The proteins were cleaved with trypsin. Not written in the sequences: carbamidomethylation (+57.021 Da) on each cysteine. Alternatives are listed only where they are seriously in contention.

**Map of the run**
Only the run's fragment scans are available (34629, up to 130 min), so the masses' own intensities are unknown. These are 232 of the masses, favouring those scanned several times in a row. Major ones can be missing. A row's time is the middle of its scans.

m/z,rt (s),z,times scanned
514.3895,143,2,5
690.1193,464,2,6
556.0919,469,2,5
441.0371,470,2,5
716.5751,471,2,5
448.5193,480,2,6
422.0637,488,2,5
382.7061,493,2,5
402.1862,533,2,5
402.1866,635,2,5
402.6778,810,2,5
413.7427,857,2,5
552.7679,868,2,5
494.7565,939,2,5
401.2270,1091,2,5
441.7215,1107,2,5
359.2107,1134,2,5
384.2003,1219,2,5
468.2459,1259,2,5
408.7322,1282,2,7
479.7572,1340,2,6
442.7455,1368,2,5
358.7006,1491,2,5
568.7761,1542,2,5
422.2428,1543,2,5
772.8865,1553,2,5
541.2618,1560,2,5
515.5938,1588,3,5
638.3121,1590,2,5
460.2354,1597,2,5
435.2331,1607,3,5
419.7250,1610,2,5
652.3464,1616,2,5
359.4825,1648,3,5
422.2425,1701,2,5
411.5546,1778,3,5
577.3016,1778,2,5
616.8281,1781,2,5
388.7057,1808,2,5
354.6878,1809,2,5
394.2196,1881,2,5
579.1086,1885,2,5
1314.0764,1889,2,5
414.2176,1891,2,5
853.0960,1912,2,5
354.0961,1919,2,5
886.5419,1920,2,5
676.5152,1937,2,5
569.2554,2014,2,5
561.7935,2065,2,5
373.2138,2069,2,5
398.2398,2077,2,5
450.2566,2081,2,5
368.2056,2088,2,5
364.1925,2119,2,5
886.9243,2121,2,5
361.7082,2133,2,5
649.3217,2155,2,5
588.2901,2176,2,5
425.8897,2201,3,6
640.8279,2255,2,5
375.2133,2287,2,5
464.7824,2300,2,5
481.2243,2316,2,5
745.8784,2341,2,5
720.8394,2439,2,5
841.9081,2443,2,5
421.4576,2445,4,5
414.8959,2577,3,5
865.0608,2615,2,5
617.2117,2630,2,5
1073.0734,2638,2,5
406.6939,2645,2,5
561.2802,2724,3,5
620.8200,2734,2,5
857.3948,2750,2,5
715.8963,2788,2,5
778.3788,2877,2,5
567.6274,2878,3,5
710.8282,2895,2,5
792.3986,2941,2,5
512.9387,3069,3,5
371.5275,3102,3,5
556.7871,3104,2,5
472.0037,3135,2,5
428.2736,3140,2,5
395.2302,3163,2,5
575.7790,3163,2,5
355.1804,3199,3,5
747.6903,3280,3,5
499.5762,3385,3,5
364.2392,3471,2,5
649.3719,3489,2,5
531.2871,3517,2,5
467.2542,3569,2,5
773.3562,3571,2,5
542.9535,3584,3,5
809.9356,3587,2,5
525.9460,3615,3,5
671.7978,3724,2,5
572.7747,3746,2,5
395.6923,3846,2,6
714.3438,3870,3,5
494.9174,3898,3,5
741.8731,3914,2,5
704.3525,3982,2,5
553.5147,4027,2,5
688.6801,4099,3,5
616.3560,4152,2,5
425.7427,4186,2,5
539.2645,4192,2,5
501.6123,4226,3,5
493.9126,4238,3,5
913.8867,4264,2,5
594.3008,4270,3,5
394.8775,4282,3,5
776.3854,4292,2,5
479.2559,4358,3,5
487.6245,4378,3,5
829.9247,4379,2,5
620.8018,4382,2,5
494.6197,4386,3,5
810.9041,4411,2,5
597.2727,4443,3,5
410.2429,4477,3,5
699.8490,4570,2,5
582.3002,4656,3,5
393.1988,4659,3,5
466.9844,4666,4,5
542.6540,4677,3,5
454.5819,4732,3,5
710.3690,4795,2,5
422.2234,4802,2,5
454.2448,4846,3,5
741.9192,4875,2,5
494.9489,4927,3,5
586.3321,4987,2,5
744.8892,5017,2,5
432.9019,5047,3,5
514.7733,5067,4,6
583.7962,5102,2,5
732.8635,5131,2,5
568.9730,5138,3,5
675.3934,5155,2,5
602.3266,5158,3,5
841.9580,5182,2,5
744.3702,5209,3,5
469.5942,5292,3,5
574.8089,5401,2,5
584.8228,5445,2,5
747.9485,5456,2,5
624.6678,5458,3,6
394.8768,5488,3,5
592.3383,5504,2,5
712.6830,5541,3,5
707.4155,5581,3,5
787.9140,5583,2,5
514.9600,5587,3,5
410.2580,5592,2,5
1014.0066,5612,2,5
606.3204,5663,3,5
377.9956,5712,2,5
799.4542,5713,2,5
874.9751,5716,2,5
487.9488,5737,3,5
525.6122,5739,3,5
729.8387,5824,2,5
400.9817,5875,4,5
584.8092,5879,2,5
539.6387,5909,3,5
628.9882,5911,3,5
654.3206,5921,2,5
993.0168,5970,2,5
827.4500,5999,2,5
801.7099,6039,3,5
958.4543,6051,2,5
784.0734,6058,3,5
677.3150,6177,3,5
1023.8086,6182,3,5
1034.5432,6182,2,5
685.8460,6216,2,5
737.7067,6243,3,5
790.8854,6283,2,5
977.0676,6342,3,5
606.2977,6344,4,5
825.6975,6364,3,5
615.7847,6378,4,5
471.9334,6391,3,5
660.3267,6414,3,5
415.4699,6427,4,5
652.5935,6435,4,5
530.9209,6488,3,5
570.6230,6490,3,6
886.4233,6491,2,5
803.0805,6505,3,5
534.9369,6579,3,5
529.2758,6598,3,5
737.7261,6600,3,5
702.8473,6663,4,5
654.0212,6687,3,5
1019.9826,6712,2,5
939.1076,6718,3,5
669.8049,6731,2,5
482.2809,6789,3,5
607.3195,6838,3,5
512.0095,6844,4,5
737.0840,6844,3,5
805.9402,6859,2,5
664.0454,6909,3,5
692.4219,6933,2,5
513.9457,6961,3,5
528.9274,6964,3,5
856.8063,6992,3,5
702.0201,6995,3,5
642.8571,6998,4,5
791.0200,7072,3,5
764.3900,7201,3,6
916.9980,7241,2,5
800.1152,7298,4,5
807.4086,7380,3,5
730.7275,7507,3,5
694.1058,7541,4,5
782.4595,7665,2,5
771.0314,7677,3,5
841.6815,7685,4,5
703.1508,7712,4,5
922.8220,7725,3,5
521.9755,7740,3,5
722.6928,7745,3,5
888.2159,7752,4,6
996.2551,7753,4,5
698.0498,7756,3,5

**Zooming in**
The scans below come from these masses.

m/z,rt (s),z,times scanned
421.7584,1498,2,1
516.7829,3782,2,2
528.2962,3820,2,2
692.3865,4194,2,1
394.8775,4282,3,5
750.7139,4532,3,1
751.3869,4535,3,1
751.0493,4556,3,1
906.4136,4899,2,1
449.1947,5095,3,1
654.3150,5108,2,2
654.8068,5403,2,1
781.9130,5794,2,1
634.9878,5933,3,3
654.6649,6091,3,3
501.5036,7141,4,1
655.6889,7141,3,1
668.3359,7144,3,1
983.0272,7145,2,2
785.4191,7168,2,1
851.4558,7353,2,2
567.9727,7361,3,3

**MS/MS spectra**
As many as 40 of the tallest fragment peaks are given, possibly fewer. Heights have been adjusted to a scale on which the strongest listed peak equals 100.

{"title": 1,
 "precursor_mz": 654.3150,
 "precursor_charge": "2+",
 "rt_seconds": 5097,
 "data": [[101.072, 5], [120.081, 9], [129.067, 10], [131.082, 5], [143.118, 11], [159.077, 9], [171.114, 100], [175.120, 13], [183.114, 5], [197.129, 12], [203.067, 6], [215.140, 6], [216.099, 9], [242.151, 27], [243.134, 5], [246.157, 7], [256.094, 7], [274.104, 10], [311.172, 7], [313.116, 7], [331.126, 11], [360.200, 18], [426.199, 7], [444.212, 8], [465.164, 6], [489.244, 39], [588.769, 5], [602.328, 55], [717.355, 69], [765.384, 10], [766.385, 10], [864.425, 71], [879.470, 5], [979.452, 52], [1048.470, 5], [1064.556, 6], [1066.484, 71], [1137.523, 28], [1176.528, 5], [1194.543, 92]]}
Top hit: IGASDFDIENAR 99%
Fragment ions: 101.072 internal-GA-CO | 120.081 immonium F | 129.067 internal-GA | 131.082 internal-AS-CO | 143.118 a(2) | 159.077 internal-AS | 171.114 b(2) | 175.120 y(1) | 203.067 internal-SD | 215.140 internal-IE-CO | 216.099 internal-GAS | 242.151 b(3) | 243.134 internal-IE | 246.157 y(2) | 256.094 internal-ASD-H2O | 274.104 internal-ASD | 311.172 b(4)-H2O | 331.126 internal-GASD | 360.200 y(3) | 426.199 b(5)-H2O | 444.212 b(5) | 465.164 internal-SDFD | 489.244 y(4) | 588.769 y(11)-H2O++ | 602.328 y(5) | 717.355 y(6) | 864.425 y(7) | 979.452 y(8) | 1048.470 y(9)-H2O | 1066.484 y(9) | 1137.523 y(10) | 1176.528 y(11)-H2O | 1194.543 y(11)

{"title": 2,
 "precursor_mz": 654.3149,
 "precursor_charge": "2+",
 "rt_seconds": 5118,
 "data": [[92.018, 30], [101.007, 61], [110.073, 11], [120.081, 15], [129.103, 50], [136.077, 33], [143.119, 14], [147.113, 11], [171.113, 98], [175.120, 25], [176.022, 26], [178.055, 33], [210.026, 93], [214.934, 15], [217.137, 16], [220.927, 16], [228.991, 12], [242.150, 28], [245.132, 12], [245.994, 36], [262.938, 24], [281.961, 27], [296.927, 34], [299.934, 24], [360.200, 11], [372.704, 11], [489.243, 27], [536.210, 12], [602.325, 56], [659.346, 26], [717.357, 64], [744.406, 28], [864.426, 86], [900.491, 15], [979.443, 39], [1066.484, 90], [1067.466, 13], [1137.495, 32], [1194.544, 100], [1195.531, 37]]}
Same precursor as scan 1 and at about the same time. The peaks in common include scan 1's y(3), y(4), y(5), y(6), y(7), y(8), y(9) and y(11).
Top hit: IGASDFDIENAR 99%
Fragment ions: 120.081 immonium F | 143.119 a(2) | 171.113 b(2) | 175.120 y(1) | 242.150 b(3) | 360.200 y(3) | 489.243 y(4) | 602.325 y(5) | 717.357 y(6) | 864.426 y(7) | 979.443 y(8) | 1066.484 y(9) | 1194.544 y(11)

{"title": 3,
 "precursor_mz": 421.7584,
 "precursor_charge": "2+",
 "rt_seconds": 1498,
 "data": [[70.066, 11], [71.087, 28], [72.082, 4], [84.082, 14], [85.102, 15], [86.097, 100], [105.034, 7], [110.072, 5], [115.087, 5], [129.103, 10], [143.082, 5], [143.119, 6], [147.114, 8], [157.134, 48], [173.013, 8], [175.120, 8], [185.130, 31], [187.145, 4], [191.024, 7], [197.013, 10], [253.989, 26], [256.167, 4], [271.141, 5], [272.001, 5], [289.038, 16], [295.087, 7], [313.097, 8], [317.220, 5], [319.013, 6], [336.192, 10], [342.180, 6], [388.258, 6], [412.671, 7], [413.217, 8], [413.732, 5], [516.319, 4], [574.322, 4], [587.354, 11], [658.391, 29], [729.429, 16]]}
Top hit: LAAAQAAVK 99%
Fragment ions: 72.082 immonium V | 84.082 immonium K-NH3 | 86.097 immonium L/I | 115.087 internal-AA-CO | 129.103 y(1)-H2O | 143.082 internal-AA | 147.114 y(1) | 157.134 a(2) | 185.130 b(2) | 256.167 b(3) | 271.141 internal-AAQ | 317.220 y(3) | 342.180 internal-AAAQ | 388.258 y(4) | 516.319 y(5) | 587.354 y(6) | 658.391 y(7) | 729.429 y(8)

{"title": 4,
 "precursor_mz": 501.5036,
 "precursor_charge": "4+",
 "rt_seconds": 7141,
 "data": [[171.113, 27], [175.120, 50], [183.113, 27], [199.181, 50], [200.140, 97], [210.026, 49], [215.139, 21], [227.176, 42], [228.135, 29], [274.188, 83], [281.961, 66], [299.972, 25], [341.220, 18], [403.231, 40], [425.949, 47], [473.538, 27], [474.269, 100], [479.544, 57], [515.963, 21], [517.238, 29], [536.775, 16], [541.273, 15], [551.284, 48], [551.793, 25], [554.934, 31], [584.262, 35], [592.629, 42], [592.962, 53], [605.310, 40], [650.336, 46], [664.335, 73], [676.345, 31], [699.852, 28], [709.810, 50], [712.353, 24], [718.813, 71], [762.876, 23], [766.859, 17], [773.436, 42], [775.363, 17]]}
Top hit: NLLLLPGDGIGPEAMAEVR with a calcium ion in place of two protons (+37.947 Da) (unlocalised) 90%
Fragment ions: 175.120 y(1) | 200.140 a(2) | 228.135 b(2) | 274.188 y(2) | 341.220 b(3) | 403.231 y(3) | 474.269 y(4) | 536.775 y(10)++ | 605.310 y(5) | 676.345 y(6) | 709.810 y(14)-H2O++ | 718.813 y(14)++ | 775.363 y(15)++

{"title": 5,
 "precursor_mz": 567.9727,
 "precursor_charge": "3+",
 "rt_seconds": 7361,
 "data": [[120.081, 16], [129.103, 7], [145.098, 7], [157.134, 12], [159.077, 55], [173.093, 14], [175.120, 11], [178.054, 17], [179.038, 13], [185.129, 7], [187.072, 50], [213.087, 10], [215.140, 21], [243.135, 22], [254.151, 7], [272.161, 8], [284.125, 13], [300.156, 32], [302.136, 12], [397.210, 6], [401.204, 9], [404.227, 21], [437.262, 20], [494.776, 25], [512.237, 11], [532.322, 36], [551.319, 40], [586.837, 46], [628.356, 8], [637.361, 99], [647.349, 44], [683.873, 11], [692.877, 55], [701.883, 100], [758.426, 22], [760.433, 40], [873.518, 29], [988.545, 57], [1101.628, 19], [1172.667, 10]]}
Top hit: DAIETALDLLDKGTAR 99%
Fragment ions: 145.098 internal-TA-CO | 157.134 internal-AI-CO | 159.077 a(2) | 173.093 internal-TA | 175.120 y(1) | 185.129 internal-AI | 187.072 b(2) | 215.140 internal-IE-CO | 243.135 internal-IE | 272.161 a(3) | 284.125 internal-ETA-H2O | 300.156 b(3) | 302.136 internal-ETA | 401.204 internal-TALD | 404.227 y(4) | 437.262 y(8)++ | 494.776 y(9)++ | 512.237 b(5)-H2O | 532.322 y(5) | 551.319 y(10)++ | 586.837 y(11)++ | 628.356 y(12)-H2O++ | 637.361 y(12)++ | 647.349 y(6) | 692.877 y(13)-H2O++ | 701.883 y(13)++ | 758.426 y(14)++ | 760.433 y(7) | 873.518 y(8) | 988.545 y(9) | 1101.628 y(10) | 1172.667 y(11)

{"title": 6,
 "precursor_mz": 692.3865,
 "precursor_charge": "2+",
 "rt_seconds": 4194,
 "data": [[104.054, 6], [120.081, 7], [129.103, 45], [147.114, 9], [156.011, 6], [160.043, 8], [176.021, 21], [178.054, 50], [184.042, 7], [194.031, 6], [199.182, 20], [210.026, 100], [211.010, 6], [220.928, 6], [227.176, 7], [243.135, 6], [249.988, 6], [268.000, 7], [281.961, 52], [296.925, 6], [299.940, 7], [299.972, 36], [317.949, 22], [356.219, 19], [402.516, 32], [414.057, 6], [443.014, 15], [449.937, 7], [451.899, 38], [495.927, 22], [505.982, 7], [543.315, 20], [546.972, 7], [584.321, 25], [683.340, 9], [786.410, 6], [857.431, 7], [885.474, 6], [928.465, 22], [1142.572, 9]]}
Top hit: LKDAAVTTPPGWK 75%; alternatively something unlisted 25%
Fragment ions: 129.103 y(1)-H2O | 147.114 y(1) | 584.321 y(5) | 786.410 y(7) | 885.474 y(8) | 1142.572 y(11)

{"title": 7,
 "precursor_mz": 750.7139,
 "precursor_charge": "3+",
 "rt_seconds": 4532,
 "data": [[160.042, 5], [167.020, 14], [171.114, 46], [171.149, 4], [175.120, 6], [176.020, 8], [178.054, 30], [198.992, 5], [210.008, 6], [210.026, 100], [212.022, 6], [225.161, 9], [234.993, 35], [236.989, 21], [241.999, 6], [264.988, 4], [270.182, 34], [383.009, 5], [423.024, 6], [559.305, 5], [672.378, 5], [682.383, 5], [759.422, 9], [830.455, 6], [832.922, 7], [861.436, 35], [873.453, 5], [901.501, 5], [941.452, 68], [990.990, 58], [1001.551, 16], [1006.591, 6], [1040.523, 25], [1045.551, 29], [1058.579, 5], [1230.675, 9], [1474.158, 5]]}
Top hit: VAVVCGYGDVGKGSAASLQGAGAR 99%
Fragment ions: 171.114 b(2) | 175.120 y(1) | 270.182 b(3) | 559.305 y(6) | 672.378 y(7) | 759.422 y(8) | 830.455 y(9) | 832.922 y(18)++ | 861.436 y(19)++ | 901.501 y(10) | 941.452 y(20)++ | 990.990 y(21)++ | 1040.523 y(22)++ | 1045.551 y(12) | 1230.675 y(14)

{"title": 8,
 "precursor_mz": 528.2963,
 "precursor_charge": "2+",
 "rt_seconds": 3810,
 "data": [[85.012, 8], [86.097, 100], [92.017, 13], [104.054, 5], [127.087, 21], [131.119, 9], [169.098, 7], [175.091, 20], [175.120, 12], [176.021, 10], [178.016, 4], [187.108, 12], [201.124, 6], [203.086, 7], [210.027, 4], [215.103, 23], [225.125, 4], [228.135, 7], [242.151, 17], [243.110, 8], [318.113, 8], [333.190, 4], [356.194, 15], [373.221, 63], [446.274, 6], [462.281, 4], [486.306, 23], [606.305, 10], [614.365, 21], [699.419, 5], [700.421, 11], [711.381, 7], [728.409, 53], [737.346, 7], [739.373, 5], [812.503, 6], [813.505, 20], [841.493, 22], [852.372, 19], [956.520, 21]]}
Top hit: VDINQIPTR 99%
Fragment ions: 86.097 immonium L/I | 175.120 y(1) | 187.108 a(2) | 215.103 b(2) | 228.135 internal-IN | 242.151 internal-QI | 243.110 internal-NQ | 356.194 y(3)-NH3 | 373.221 y(3) | 486.306 y(4) | 614.365 y(5) | 711.381 y(6)-NH3 | 728.409 y(6) | 841.493 y(7) | 956.520 y(8)

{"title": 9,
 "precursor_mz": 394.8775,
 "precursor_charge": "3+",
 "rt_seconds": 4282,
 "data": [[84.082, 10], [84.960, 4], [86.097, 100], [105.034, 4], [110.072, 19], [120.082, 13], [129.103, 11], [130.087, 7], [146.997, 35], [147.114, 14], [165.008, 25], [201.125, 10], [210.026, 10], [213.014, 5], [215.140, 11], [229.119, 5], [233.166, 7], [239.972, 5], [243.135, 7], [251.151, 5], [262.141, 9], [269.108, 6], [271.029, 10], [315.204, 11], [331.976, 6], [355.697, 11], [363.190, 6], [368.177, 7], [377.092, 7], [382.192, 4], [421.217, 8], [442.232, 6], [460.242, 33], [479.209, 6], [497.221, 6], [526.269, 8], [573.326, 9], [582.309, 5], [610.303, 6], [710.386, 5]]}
Top hit: IEVMHIPTDK 99%
Fragment ions: 84.082 immonium K-NH3 | 86.097 immonium L/I | 110.072 immonium H | 129.103 y(1)-H2O | 130.087 y(1)-NH3 | 147.114 y(1) | 201.125 internal-EV-CO | 215.140 a(2) | 229.119 internal-EV | 243.135 b(2) | 251.151 internal-HI | 262.141 y(2) | 269.108 internal-MH | 355.697 y(6)++ | 363.190 y(3) | 368.177 internal-VMH | 382.192 internal-MHI | 421.217 y(7)++ | 442.232 y(4)-H2O | 460.242 y(4) | 497.221 internal-EVMH | 526.269 y(9)-H2O++ | 573.326 y(5) | 582.309 a(5) | 610.303 b(5) | 710.386 y(6)

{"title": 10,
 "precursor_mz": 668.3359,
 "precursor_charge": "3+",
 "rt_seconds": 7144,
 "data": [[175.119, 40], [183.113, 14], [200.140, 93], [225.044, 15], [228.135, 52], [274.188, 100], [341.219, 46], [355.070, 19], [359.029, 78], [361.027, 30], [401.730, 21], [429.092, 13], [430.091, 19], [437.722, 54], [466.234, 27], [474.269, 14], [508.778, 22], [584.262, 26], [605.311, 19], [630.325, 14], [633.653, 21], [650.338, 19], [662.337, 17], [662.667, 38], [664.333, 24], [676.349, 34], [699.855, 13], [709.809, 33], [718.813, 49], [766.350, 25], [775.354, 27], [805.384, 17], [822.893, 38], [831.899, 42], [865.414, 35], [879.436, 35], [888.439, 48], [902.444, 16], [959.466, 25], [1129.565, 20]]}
The same neutral mass as scan 4, in a different charge state and at about the same time. The peaks in common include that scan's b(3), y(1), y(2), y(4), y(5), y(6), y(14)++ and y(15)++.
Top hit: NLLLLPGDGIGPEAMAEVR plus a calcium ion in place of two protons (+37.947 Da), site not determined 90%
Fragment ions: 175.119 y(1) | 200.140 a(2) | 228.135 b(2) | 274.188 y(2) | 341.219 b(3) | 474.269 y(4) | 605.311 y(5) | 630.325 y(18)+++ | 662.337 prec-H2O+++ | 662.667 prec-NH3+++ | 676.349 y(6) | 709.809 y(14)-H2O++ | 718.813 y(14)++ | 766.350 y(15)-H2O++ | 775.354 y(15)++ | 805.384 y(7) | 822.893 y(16)-H2O++ | 831.899 y(16)++ | 879.436 y(17)-H2O++ | 888.439 y(17)++ | 902.444 y(8) | 959.466 y(9) | 1129.565 y(11)

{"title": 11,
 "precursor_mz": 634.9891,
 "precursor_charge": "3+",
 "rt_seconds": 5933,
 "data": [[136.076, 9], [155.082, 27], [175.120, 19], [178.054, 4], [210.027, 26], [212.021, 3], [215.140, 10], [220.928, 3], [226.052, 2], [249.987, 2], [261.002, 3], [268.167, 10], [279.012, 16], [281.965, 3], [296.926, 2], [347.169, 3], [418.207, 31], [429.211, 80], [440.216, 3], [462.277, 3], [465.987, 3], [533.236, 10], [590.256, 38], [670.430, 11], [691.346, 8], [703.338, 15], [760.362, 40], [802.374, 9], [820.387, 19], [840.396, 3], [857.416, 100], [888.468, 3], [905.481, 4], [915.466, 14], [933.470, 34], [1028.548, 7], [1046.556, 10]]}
Top hit: ELNDKGYIIPGLGDAGDR 99%
Fragment ions: 136.076 immonium Y | 155.082 internal-PG | 175.120 y(1) | 215.140 a(2) | 268.167 internal-IPG | 347.169 y(3) | 418.207 y(4) | 429.211 y(9)++ | 440.216 internal-PGLGD | 462.277 internal-KGYI | 533.236 y(5) | 590.256 y(6) | 703.338 y(7) | 760.362 y(8) | 802.374 b(7)-H2O | 820.387 b(7) | 840.396 y(9)-NH3 | 857.416 y(9) | 905.481 a(8) | 915.466 b(8)-H2O | 933.470 b(8) | 1028.548 b(9)-H2O | 1046.556 b(9)

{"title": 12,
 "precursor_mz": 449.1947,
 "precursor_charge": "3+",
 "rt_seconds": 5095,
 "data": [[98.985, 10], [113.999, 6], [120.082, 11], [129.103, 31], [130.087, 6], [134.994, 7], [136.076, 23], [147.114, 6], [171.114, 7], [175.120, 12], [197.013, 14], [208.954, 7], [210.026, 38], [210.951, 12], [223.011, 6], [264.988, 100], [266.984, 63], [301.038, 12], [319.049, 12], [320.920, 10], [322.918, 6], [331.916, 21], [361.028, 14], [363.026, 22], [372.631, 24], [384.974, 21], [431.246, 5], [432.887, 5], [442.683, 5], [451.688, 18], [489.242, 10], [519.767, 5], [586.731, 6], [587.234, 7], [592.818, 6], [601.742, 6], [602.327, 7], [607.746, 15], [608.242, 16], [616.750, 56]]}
Relative to scan 1, the neutral mass is about 37.95 Da heavier. Shared peaks include that scan's b(2), y(1), y(4) and y(5).
Top hit: IGASDFDIENAR plus a calcium ion in place of two protons (+37.947 Da), site not determined 90%
Fragment ions: 120.082 immonium F | 171.114 b(2) | 175.120 y(1) | 442.683 y(7)-H2O++ | 451.688 y(7)++ | 489.242 y(4) | 602.327 y(5) | 607.746 y(11)-H2O++ | 608.242 y(11)-NH3++ | 616.750 y(11)++

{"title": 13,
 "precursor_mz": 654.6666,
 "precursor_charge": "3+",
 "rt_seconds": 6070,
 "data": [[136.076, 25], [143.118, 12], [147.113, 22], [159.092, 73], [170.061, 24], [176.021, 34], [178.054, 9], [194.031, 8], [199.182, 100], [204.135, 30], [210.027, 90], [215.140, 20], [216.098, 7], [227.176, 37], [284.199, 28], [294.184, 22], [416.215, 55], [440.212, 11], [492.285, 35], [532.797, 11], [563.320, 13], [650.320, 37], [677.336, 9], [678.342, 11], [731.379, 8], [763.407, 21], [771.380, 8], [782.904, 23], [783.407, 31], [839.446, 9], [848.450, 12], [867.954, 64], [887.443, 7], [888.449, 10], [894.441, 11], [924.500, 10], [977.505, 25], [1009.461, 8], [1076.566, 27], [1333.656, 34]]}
Top hit: WTNVKPQVDMISFPDGK 99%
Fragment ions: 147.113 y(1) | 159.092 immonium W | 204.135 y(2) | 416.215 y(4) | 440.212 internal-PQVD | 650.320 y(6) | 731.379 y(13)++ | 763.407 y(7) | 888.449 y(16)++ | 894.441 y(8) | 1009.461 y(9) | 1333.656 y(12)

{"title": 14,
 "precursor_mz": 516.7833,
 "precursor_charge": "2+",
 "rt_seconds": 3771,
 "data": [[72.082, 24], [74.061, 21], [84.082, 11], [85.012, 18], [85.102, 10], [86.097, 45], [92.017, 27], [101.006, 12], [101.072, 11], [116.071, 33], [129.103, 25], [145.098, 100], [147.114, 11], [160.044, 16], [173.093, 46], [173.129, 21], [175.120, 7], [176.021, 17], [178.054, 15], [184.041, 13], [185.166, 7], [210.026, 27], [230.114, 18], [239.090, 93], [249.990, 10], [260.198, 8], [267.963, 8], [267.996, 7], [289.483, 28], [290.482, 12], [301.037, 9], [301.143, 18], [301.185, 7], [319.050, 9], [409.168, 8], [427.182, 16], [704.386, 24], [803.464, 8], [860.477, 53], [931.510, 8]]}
Top hit: TAGVDESILK 99%
Fragment ions: 72.082 immonium V | 74.061 a(1) | 84.082 immonium K-NH3 | 86.097 immonium L/I | 129.103 y(1)-H2O | 145.098 a(2) | 147.114 y(1) | 173.093 b(2) | 230.114 b(3) | 260.198 y(2) | 704.386 y(6) | 860.477 y(8) | 931.510 y(9)

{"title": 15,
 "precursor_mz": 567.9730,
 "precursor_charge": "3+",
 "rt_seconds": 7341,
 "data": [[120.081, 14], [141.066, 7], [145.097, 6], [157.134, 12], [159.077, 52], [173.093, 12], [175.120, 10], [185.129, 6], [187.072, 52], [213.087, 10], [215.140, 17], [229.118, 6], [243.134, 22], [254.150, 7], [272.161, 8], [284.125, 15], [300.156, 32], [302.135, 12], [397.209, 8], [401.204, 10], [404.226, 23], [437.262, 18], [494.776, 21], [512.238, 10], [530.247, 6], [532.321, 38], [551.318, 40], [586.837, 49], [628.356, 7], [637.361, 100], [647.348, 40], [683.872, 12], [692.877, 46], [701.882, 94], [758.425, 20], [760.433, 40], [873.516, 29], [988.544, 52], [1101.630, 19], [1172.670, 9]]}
Same precursor as scan 5 and at about the same time. The peaks in common include scan 5's y(9)++, y(10), y(10)++, y(11), y(11)++, y(12)++, y(13)++ and y(14)++.
Top hit: DAIETALDLLDKGTAR 99%
Fragment ions: 145.097 internal-TA-CO | 157.134 internal-AI-CO | 159.077 a(2) | 173.093 internal-TA | 175.120 y(1) | 185.129 internal-AI | 187.072 b(2) | 215.140 internal-IE-CO | 229.118 internal-LD | 243.134 internal-IE | 272.161 a(3) | 284.125 internal-ETA-H2O | 300.156 b(3) | 302.135 internal-ETA | 401.204 internal-TALD | 404.226 y(4) | 437.262 y(8)++ | 494.776 y(9)++ | 512.238 b(5)-H2O | 530.247 b(5) | 532.321 y(5) | 551.318 y(10)++ | 586.837 y(11)++ | 628.356 y(12)-H2O++ | 637.361 y(12)++ | 647.348 y(6) | 692.877 y(13)-H2O++ | 701.882 y(13)++ | 758.425 y(14)++ | 760.433 y(7) | 873.516 y(8) | 988.544 y(9) | 1101.630 y(10) | 1172.670 y(11)

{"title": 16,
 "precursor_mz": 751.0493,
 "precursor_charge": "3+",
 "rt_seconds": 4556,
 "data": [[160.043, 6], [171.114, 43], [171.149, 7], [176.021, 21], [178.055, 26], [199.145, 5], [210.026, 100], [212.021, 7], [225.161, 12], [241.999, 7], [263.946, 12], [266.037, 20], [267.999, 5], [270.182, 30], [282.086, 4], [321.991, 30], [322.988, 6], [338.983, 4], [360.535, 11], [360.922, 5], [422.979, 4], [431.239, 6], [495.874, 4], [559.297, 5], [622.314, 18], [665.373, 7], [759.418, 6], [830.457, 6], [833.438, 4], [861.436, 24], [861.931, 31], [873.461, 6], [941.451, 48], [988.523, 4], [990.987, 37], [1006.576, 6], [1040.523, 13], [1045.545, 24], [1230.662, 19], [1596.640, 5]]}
Top hit: VAVVCGYGDVGKGSAASLQGAGAR via the M+1 peak 99%
Fragment ions: 171.114 b(2) | 171.149 internal-VV-CO | 199.145 internal-VV | 270.182 b(3) | 431.239 y(5) | 559.297 y(6) | 665.373 y(15)++ | 759.418 y(8) | 830.457 y(9) | 861.436 y(19)++ | 861.931 y(19)++ isotope | 941.451 y(20)++ | 988.523 y(11) | 990.987 y(21)++ | 1040.523 y(22)++ | 1045.545 y(12) | 1230.662 y(14)

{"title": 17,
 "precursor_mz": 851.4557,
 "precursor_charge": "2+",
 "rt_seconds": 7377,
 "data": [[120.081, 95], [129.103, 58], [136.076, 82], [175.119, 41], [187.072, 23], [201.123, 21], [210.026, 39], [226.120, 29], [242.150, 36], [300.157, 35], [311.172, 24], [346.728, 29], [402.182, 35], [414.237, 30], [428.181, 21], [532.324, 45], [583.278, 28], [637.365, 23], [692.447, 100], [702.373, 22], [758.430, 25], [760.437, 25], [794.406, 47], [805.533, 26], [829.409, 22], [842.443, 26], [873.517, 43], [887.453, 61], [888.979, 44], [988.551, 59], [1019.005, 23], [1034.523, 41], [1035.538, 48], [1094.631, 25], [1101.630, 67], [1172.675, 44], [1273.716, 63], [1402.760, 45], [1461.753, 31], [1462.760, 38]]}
The same neutral mass as scan 15, at another charge. Shared peaks include scan 15's y(5), y(7), y(8), y(9), y(10), y(11), y(12)++ and y(14)++.
Top hit: DAIETALDLLDKGTAR 99%
Fragment ions: 175.119 y(1) | 187.072 b(2) | 300.157 b(3) | 414.237 internal-LDKG | 532.324 y(5) | 583.278 b(6)-H2O | 637.365 y(12)++ | 758.430 y(14)++ | 760.437 y(7) | 829.409 b(8) | 842.443 prec-H2O++ | 873.517 y(8) | 988.551 y(9) | 1101.630 y(10) | 1172.675 y(11) | 1273.716 y(12) | 1402.760 y(13)

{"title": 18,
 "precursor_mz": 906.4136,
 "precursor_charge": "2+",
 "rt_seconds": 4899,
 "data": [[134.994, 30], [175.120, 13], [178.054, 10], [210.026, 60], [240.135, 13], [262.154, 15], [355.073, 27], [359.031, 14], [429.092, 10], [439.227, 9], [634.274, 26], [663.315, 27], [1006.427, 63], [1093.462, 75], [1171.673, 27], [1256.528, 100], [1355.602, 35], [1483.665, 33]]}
Top hit: GSIAGAVYSPMDQTGDSR 90%
Fragment ions: 175.120 y(1) | 240.135 b(3)-H2O | 262.154 y(2) | 439.227 b(6)-H2O | 663.315 y(6) | 1006.427 y(9) | 1093.462 y(10) | 1256.528 y(11) | 1355.602 y(12) | 1483.665 y(14)

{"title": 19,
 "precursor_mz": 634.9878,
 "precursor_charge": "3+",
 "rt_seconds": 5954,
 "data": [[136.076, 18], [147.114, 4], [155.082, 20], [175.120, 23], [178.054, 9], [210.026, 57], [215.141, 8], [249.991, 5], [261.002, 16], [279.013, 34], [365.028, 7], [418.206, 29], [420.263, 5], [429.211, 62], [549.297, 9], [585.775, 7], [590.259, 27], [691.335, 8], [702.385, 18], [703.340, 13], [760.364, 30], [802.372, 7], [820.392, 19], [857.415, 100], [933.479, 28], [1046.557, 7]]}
The same precursor as scan 11 and at about the same time. Shared peaks include that scan's b(9), y(1), y(4), y(6), y(7), y(8), y(9) and y(9)++.
Top hit: ELNDKGYIIPGLGDAGDR 90%
Fragment ions: 136.076 immonium Y | 155.082 internal-PG | 175.120 y(1) | 215.141 a(2) | 418.206 y(4) | 429.211 y(9)++ | 590.259 y(6) | 703.340 y(7) | 760.364 y(8) | 802.372 b(7)-H2O | 820.392 b(7) | 857.415 y(9) | 933.479 b(8) | 1046.557 b(9)

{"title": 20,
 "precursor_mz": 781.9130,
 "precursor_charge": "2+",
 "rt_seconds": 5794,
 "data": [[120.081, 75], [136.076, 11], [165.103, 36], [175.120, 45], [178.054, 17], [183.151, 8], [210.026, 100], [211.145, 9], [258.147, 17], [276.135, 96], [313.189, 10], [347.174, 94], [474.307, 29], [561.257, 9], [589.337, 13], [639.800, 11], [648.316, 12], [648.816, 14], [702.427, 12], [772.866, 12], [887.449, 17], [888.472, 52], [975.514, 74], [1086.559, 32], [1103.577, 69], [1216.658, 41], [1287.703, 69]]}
Top hit: FQALQSGEIDVLSR 99%
Fragment ions: 120.081 immonium F | 175.120 y(1) | 276.135 b(2) | 313.189 internal-QAL | 347.174 b(3) | 474.307 y(4) | 589.337 y(5) | 702.427 y(6) | 888.472 y(8) | 975.514 y(9) | 1086.559 y(10)-NH3 | 1103.577 y(10) | 1216.658 y(11) | 1287.703 y(12)

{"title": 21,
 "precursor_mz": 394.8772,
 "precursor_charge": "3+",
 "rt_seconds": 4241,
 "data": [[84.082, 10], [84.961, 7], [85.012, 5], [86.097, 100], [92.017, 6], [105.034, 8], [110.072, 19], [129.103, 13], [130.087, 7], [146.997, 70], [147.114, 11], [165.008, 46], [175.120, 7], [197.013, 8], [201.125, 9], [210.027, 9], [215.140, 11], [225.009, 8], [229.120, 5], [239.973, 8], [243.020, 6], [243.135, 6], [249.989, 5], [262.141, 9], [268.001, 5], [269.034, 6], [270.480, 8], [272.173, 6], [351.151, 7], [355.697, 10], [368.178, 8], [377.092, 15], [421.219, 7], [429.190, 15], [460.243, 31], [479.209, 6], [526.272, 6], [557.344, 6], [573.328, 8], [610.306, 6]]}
Same precursor as scan 9. Shared peaks include that scan's b(2), b(5), y(1), y(2), y(4), y(5), y(6)++ and y(7)++.
Top hit: IEVMHIPTDK 99%
Fragment ions: 84.082 immonium K-NH3 | 86.097 immonium L/I | 110.072 immonium H | 129.103 y(1)-H2O | 130.087 y(1)-NH3 | 147.114 y(1) | 201.125 internal-EV-CO | 215.140 a(2) | 229.120 internal-EV | 243.135 b(2) | 262.141 y(2) | 355.697 y(6)++ | 368.178 internal-VMH | 421.219 y(7)++ | 460.243 y(4) | 526.272 y(9)-H2O++ | 573.328 y(5) | 610.306 b(5)

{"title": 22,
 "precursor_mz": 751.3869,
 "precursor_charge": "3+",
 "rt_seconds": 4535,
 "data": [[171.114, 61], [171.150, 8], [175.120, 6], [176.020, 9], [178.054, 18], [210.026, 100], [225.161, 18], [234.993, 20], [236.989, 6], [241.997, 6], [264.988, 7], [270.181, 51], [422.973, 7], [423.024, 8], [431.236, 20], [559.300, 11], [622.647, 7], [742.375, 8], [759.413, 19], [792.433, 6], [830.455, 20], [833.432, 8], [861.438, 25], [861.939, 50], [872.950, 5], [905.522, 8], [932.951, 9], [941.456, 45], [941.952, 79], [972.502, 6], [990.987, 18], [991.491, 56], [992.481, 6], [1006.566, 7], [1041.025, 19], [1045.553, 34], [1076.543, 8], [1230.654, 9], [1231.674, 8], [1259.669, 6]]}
Top hit: VAVVCGYGDVGKGSAASLQGAGAR via the M+2 peak 90%
Fragment ions: 171.114 b(2) | 175.120 y(1) | 270.181 b(3) | 431.236 y(5) | 559.300 y(6) | 742.375 y(8)-NH3 | 759.413 y(8) | 830.455 y(9) | 861.438 y(19)++ | 861.939 y(19)++ isotope | 932.951 y(20)-NH3++ | 941.456 y(20)++ | 941.952 y(20)++ isotope | 990.987 y(21)++ | 991.491 y(21)++ isotope | 1045.553 y(12) | 1230.654 y(14)

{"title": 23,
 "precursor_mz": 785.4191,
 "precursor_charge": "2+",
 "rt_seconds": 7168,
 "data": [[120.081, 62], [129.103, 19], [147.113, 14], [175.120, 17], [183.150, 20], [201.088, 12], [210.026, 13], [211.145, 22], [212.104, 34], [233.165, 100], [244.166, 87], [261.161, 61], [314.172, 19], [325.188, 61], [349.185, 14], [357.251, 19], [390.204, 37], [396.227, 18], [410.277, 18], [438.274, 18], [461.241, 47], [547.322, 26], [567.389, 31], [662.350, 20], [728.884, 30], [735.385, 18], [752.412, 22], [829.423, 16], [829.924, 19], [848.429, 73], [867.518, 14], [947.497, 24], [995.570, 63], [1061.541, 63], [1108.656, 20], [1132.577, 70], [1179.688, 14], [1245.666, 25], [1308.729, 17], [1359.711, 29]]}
Top hit: LPNLANVWDVVSSR 90%
Fragment ions: 175.120 y(1) | 183.150 a(2) | 211.145 b(2) | 314.172 internal-DVV | 325.188 b(3) | 349.185 y(3) | 396.227 internal-PNLA | 410.277 a(4) | 438.274 b(4) | 547.322 y(5) | 662.350 y(6) | 728.884 y(13)++ | 848.429 y(7) | 947.497 y(8) | 1061.541 y(9) | 1132.577 y(10) | 1245.666 y(11) | 1359.711 y(12)
Probable second peptide in the scan: FIEAIGAWNPLLPK/2 at m/z 784.95, with 147.113 y(1) | 244.166 y(2) | 261.161 b(2) | 357.251 y(3) | 390.204 b(3) | 461.241 b(4) | 567.389 y(5) | 867.518 y(7) | 995.570 y(9) | 1108.656 y(10) | 1179.688 y(11) | 1308.729 y(12)

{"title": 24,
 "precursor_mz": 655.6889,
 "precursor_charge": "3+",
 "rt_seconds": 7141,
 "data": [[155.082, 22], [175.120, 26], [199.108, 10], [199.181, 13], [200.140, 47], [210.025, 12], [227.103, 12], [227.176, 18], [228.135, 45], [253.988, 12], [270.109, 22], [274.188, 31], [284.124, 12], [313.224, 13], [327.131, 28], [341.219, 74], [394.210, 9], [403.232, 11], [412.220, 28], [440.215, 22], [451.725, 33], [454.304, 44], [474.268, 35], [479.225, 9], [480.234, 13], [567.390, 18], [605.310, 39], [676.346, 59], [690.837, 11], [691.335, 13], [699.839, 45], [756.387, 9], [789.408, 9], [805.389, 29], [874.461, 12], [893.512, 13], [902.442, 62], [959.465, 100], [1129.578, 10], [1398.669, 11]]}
Against scan 4, this peptide measures about 37.94 Da lighter. Shared peaks include scan 4's b(2), b(3), y(1), y(2), y(3), y(4), y(5) and y(6). Moved by the same mass, divided by the ion's charge: scan 4's y(14)++ to 699.839, y(15)++ to 756.387.
Top hit: NLLLLPGDGIGPEAMAEVR 99%
Fragment ions: 155.082 internal-PG | 175.120 y(1) | 199.108 internal-PE-CO | 199.181 internal-LL-CO | 200.140 a(2) | 227.103 internal-PE | 227.176 internal-LL | 228.135 b(2) | 270.109 internal-PGD | 274.188 y(2) | 284.124 internal-GPE | 313.224 a(3) | 327.131 internal-PGDG | 341.219 b(3) | 403.232 y(3) | 440.215 internal-PGDGI | 451.725 y(8)++ | 454.304 b(4) | 474.268 y(4) | 480.234 y(9)++ | 567.390 b(5) | 605.310 y(5) | 676.346 y(6) | 690.837 y(14)-H2O++ | 691.335 y(14)-H2O++ isotope | 699.839 y(14)++ | 756.387 y(15)++ | 805.389 y(7) | 893.512 b(9) | 902.442 y(8) | 959.465 y(9) | 1129.578 y(11) | 1398.669 y(14)

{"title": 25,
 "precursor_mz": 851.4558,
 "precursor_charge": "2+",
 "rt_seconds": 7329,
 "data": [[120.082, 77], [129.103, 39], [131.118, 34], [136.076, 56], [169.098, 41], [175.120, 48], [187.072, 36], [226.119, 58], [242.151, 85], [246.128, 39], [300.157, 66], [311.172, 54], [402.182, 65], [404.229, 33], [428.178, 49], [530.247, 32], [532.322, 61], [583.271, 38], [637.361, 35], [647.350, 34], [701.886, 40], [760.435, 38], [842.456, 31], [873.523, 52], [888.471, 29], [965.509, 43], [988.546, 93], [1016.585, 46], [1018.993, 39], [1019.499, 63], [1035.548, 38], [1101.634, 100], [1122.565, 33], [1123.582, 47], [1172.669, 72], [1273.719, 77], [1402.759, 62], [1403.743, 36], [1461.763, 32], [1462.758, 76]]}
Same neutral mass as scan 15, at another charge and at about the same time. Shared peaks include that scan's y(6), y(7), y(8), y(9), y(10), y(11), y(12)++ and y(13)++.
Top hit: DAIETALDLLDKGTAR 99%
Fragment ions: 175.120 y(1) | 187.072 b(2) | 300.157 b(3) | 404.229 y(4) | 530.247 b(5) | 532.322 y(5) | 583.271 b(6)-H2O | 637.361 y(12)++ | 647.350 y(6) | 701.886 y(13)++ | 760.435 y(7) | 842.456 prec-H2O++ | 873.523 y(8) | 988.546 y(9) | 1101.634 y(10) | 1172.669 y(11) | 1273.719 y(12) | 1402.759 y(13)

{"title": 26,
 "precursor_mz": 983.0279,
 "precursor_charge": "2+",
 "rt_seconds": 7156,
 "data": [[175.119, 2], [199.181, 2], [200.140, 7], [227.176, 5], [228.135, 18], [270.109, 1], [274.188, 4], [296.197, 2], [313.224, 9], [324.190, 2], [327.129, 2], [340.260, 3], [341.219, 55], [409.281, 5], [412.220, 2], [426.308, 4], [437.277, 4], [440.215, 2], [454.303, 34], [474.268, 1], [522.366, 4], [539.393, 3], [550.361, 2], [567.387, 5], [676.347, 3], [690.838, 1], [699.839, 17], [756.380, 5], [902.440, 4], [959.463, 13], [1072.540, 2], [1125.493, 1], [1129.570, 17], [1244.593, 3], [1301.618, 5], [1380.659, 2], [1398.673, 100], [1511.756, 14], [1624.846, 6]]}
The same neutral mass as scan 24, in a different charge state and at about the same time. The peaks in common include scan 24's y(4), y(6), y(8), y(9), y(11), y(14), y(14)++ and y(15)++.
Top hit: NLLLLPGDGIGPEAMAEVR 99%
Fragment ions: 175.119 y(1) | 199.181 internal-LL-CO | 200.140 a(2) | 227.176 internal-LL | 228.135 b(2) | 270.109 internal-PGD | 274.188 y(2) | 313.224 a(3) | 324.190 b(3)-NH3 | 327.129 internal-PGDG | 340.260 internal-LLL | 341.219 b(3) | 426.308 a(4) | 437.277 b(4)-NH3 | 440.215 internal-PGDGI | 454.303 b(4) | 474.268 y(4) | 539.393 a(5) | 550.361 b(5)-NH3 | 567.387 b(5) | 676.347 y(6) | 690.838 y(14)-H2O++ | 699.839 y(14)++ | 756.380 y(15)++ | 902.440 y(8) | 959.463 y(9) | 1072.540 y(10) | 1129.570 y(11) | 1244.593 y(12) | 1301.618 y(13) | 1380.659 y(14)-H2O | 1398.673 y(14) | 1511.756 y(15) | 1624.846 y(16)

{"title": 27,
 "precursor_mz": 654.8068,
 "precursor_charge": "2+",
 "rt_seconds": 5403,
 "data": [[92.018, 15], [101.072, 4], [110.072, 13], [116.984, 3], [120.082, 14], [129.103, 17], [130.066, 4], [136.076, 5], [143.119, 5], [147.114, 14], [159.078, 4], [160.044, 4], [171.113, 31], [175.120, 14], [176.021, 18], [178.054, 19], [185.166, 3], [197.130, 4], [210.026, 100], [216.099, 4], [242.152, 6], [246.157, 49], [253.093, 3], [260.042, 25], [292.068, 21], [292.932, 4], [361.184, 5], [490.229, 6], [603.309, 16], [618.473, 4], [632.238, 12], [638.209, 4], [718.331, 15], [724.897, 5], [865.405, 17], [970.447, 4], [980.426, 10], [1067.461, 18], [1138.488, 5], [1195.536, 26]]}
Against scan 1, the neutral mass is about 0.98 Da heavier. Recurring here: scan 1's b(2), b(3), y(1) and y(2). Moved by the same mass: that scan's y(3) to 361.184, y(4) to 490.229, y(5) to 603.309, y(6) to 718.331, y(7) to 865.405.
Top hit: IGASDFDIEN(+0.98)AR 99%
Fragment ions: 120.082 immonium F | 143.119 a(2) | 159.078 internal-AS | 171.113 b(2) | 175.120 y(1) | 216.099 internal-GAS | 242.152 b(3) | 246.157 y(2) | 361.184 y(3) | 490.229 y(4) | 603.309 y(5) | 718.331 y(6) | 865.405 y(7) | 980.426 y(8) | 1067.461 y(9) | 1138.488 y(10) | 1195.536 y(11)

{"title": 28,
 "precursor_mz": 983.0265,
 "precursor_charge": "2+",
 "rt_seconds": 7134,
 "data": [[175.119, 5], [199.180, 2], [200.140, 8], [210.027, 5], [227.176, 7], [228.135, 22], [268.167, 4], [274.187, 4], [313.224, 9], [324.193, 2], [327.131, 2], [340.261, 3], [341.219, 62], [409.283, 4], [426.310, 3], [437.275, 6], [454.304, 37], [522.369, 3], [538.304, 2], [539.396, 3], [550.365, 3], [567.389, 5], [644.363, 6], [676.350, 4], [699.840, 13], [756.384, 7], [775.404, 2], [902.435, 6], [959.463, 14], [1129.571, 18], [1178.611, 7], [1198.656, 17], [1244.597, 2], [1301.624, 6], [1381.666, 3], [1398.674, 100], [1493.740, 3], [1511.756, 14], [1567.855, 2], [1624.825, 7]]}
The same precursor as scan 26 and at about the same time. Recurring here: scan 26's y(9), y(11), y(12), y(13), y(14), y(14)++, y(15) and y(15)++.
Top hit: NLLLLPGDGIGPEAMAEVR 99%
Fragment ions: 175.119 y(1) | 199.180 internal-LL-CO | 200.140 a(2) | 227.176 internal-LL | 228.135 b(2) | 268.167 internal-LPG | 274.187 y(2) | 313.224 a(3) | 324.193 b(3)-NH3 | 327.131 internal-PGDG | 340.261 internal-LLL | 341.219 b(3) | 426.310 a(4) | 437.275 b(4)-NH3 | 454.304 b(4) | 539.396 a(5) | 550.365 b(5)-NH3 | 567.389 b(5) | 676.350 y(6) | 699.840 y(14)++ | 756.384 y(15)++ | 902.435 y(8) | 959.463 y(9) | 1129.571 y(11) | 1244.597 y(12) | 1301.624 y(13) | 1398.674 y(14) | 1493.740 y(15)-H2O | 1511.756 y(15)

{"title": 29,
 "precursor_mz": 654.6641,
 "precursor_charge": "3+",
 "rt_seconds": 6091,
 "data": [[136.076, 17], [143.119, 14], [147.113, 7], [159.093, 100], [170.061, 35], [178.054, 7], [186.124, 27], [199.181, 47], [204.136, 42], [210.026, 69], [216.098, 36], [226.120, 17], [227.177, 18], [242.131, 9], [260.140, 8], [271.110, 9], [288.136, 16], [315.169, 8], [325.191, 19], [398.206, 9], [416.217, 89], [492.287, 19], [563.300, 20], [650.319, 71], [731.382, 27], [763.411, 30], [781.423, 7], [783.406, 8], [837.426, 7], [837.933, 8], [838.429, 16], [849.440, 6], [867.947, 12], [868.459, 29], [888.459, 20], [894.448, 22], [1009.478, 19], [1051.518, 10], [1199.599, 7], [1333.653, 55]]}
The same precursor as scan 13 and at about the same time. The peaks in common include scan 13's y(4), y(6), y(7), y(8), y(9), y(12), y(13)++ and y(16)++.
Top hit: WTNVKPQVDMISFPDGK 99%
Fragment ions: 147.113 y(1) | 159.093 immonium W | 186.124 y(2)-H2O | 204.136 y(2) | 216.098 internal-TN | 226.120 internal-PQ | 260.140 a(2) | 288.136 b(2) | 315.169 internal-TNV | 325.191 internal-PQV | 398.206 y(4)-H2O | 416.217 y(4) | 650.319 y(6) | 731.382 y(13)++ | 763.411 y(7) | 837.426 b(7)-NH3 | 837.933 y(15)++ | 838.429 y(15)++ isotope | 888.459 y(16)++ | 894.448 y(8) | 1009.478 y(9) | 1051.518 b(9)-NH3 | 1199.599 b(10) | 1333.653 y(12)

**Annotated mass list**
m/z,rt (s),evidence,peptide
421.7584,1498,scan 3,LAAAQAAVK
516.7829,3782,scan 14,TAGVDESILK
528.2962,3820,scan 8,VDINQIPTR
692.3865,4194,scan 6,LKDAAVTTPPGWK (uncertain)
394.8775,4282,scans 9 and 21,IEVMHIPTDK
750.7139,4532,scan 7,VAVVCGYGDVGKGSAASLQGAGAR
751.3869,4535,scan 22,VAVVCGYGDVGKGSAASLQGAGAR via the M+2 peak
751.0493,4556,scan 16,VAVVCGYGDVGKGSAASLQGAGAR via the M+1 peak
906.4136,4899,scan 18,GSIAGAVYSPMDQTGDSR
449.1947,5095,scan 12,IGASDFDIENAR + a calcium ion in place of two protons (+37.947 Da) (site open)
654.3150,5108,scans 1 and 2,IGASDFDIENAR
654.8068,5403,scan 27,IGASDFDIEN(+0.98)AR
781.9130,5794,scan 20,FQALQSGEIDVLSR
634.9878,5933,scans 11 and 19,ELNDKGYIIPGLGDAGDR
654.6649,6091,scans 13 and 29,WTNVKPQVDMISFPDGK
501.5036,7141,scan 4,NLLLLPGDGIGPEAMAEVR + a calcium ion in place of two protons (+37.947 Da) (site open)
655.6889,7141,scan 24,NLLLLPGDGIGPEAMAEVR
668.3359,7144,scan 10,NLLLLPGDGIGPEAMAEVR with a calcium ion in place of two protons (+37.947 Da) (unlocalised)
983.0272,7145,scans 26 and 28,NLLLLPGDGIGPEAMAEVR
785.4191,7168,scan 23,LPNLANVWDVVSSR
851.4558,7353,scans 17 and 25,DAIETALDLLDKGTAR
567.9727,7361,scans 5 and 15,DAIETALDLLDKGTAR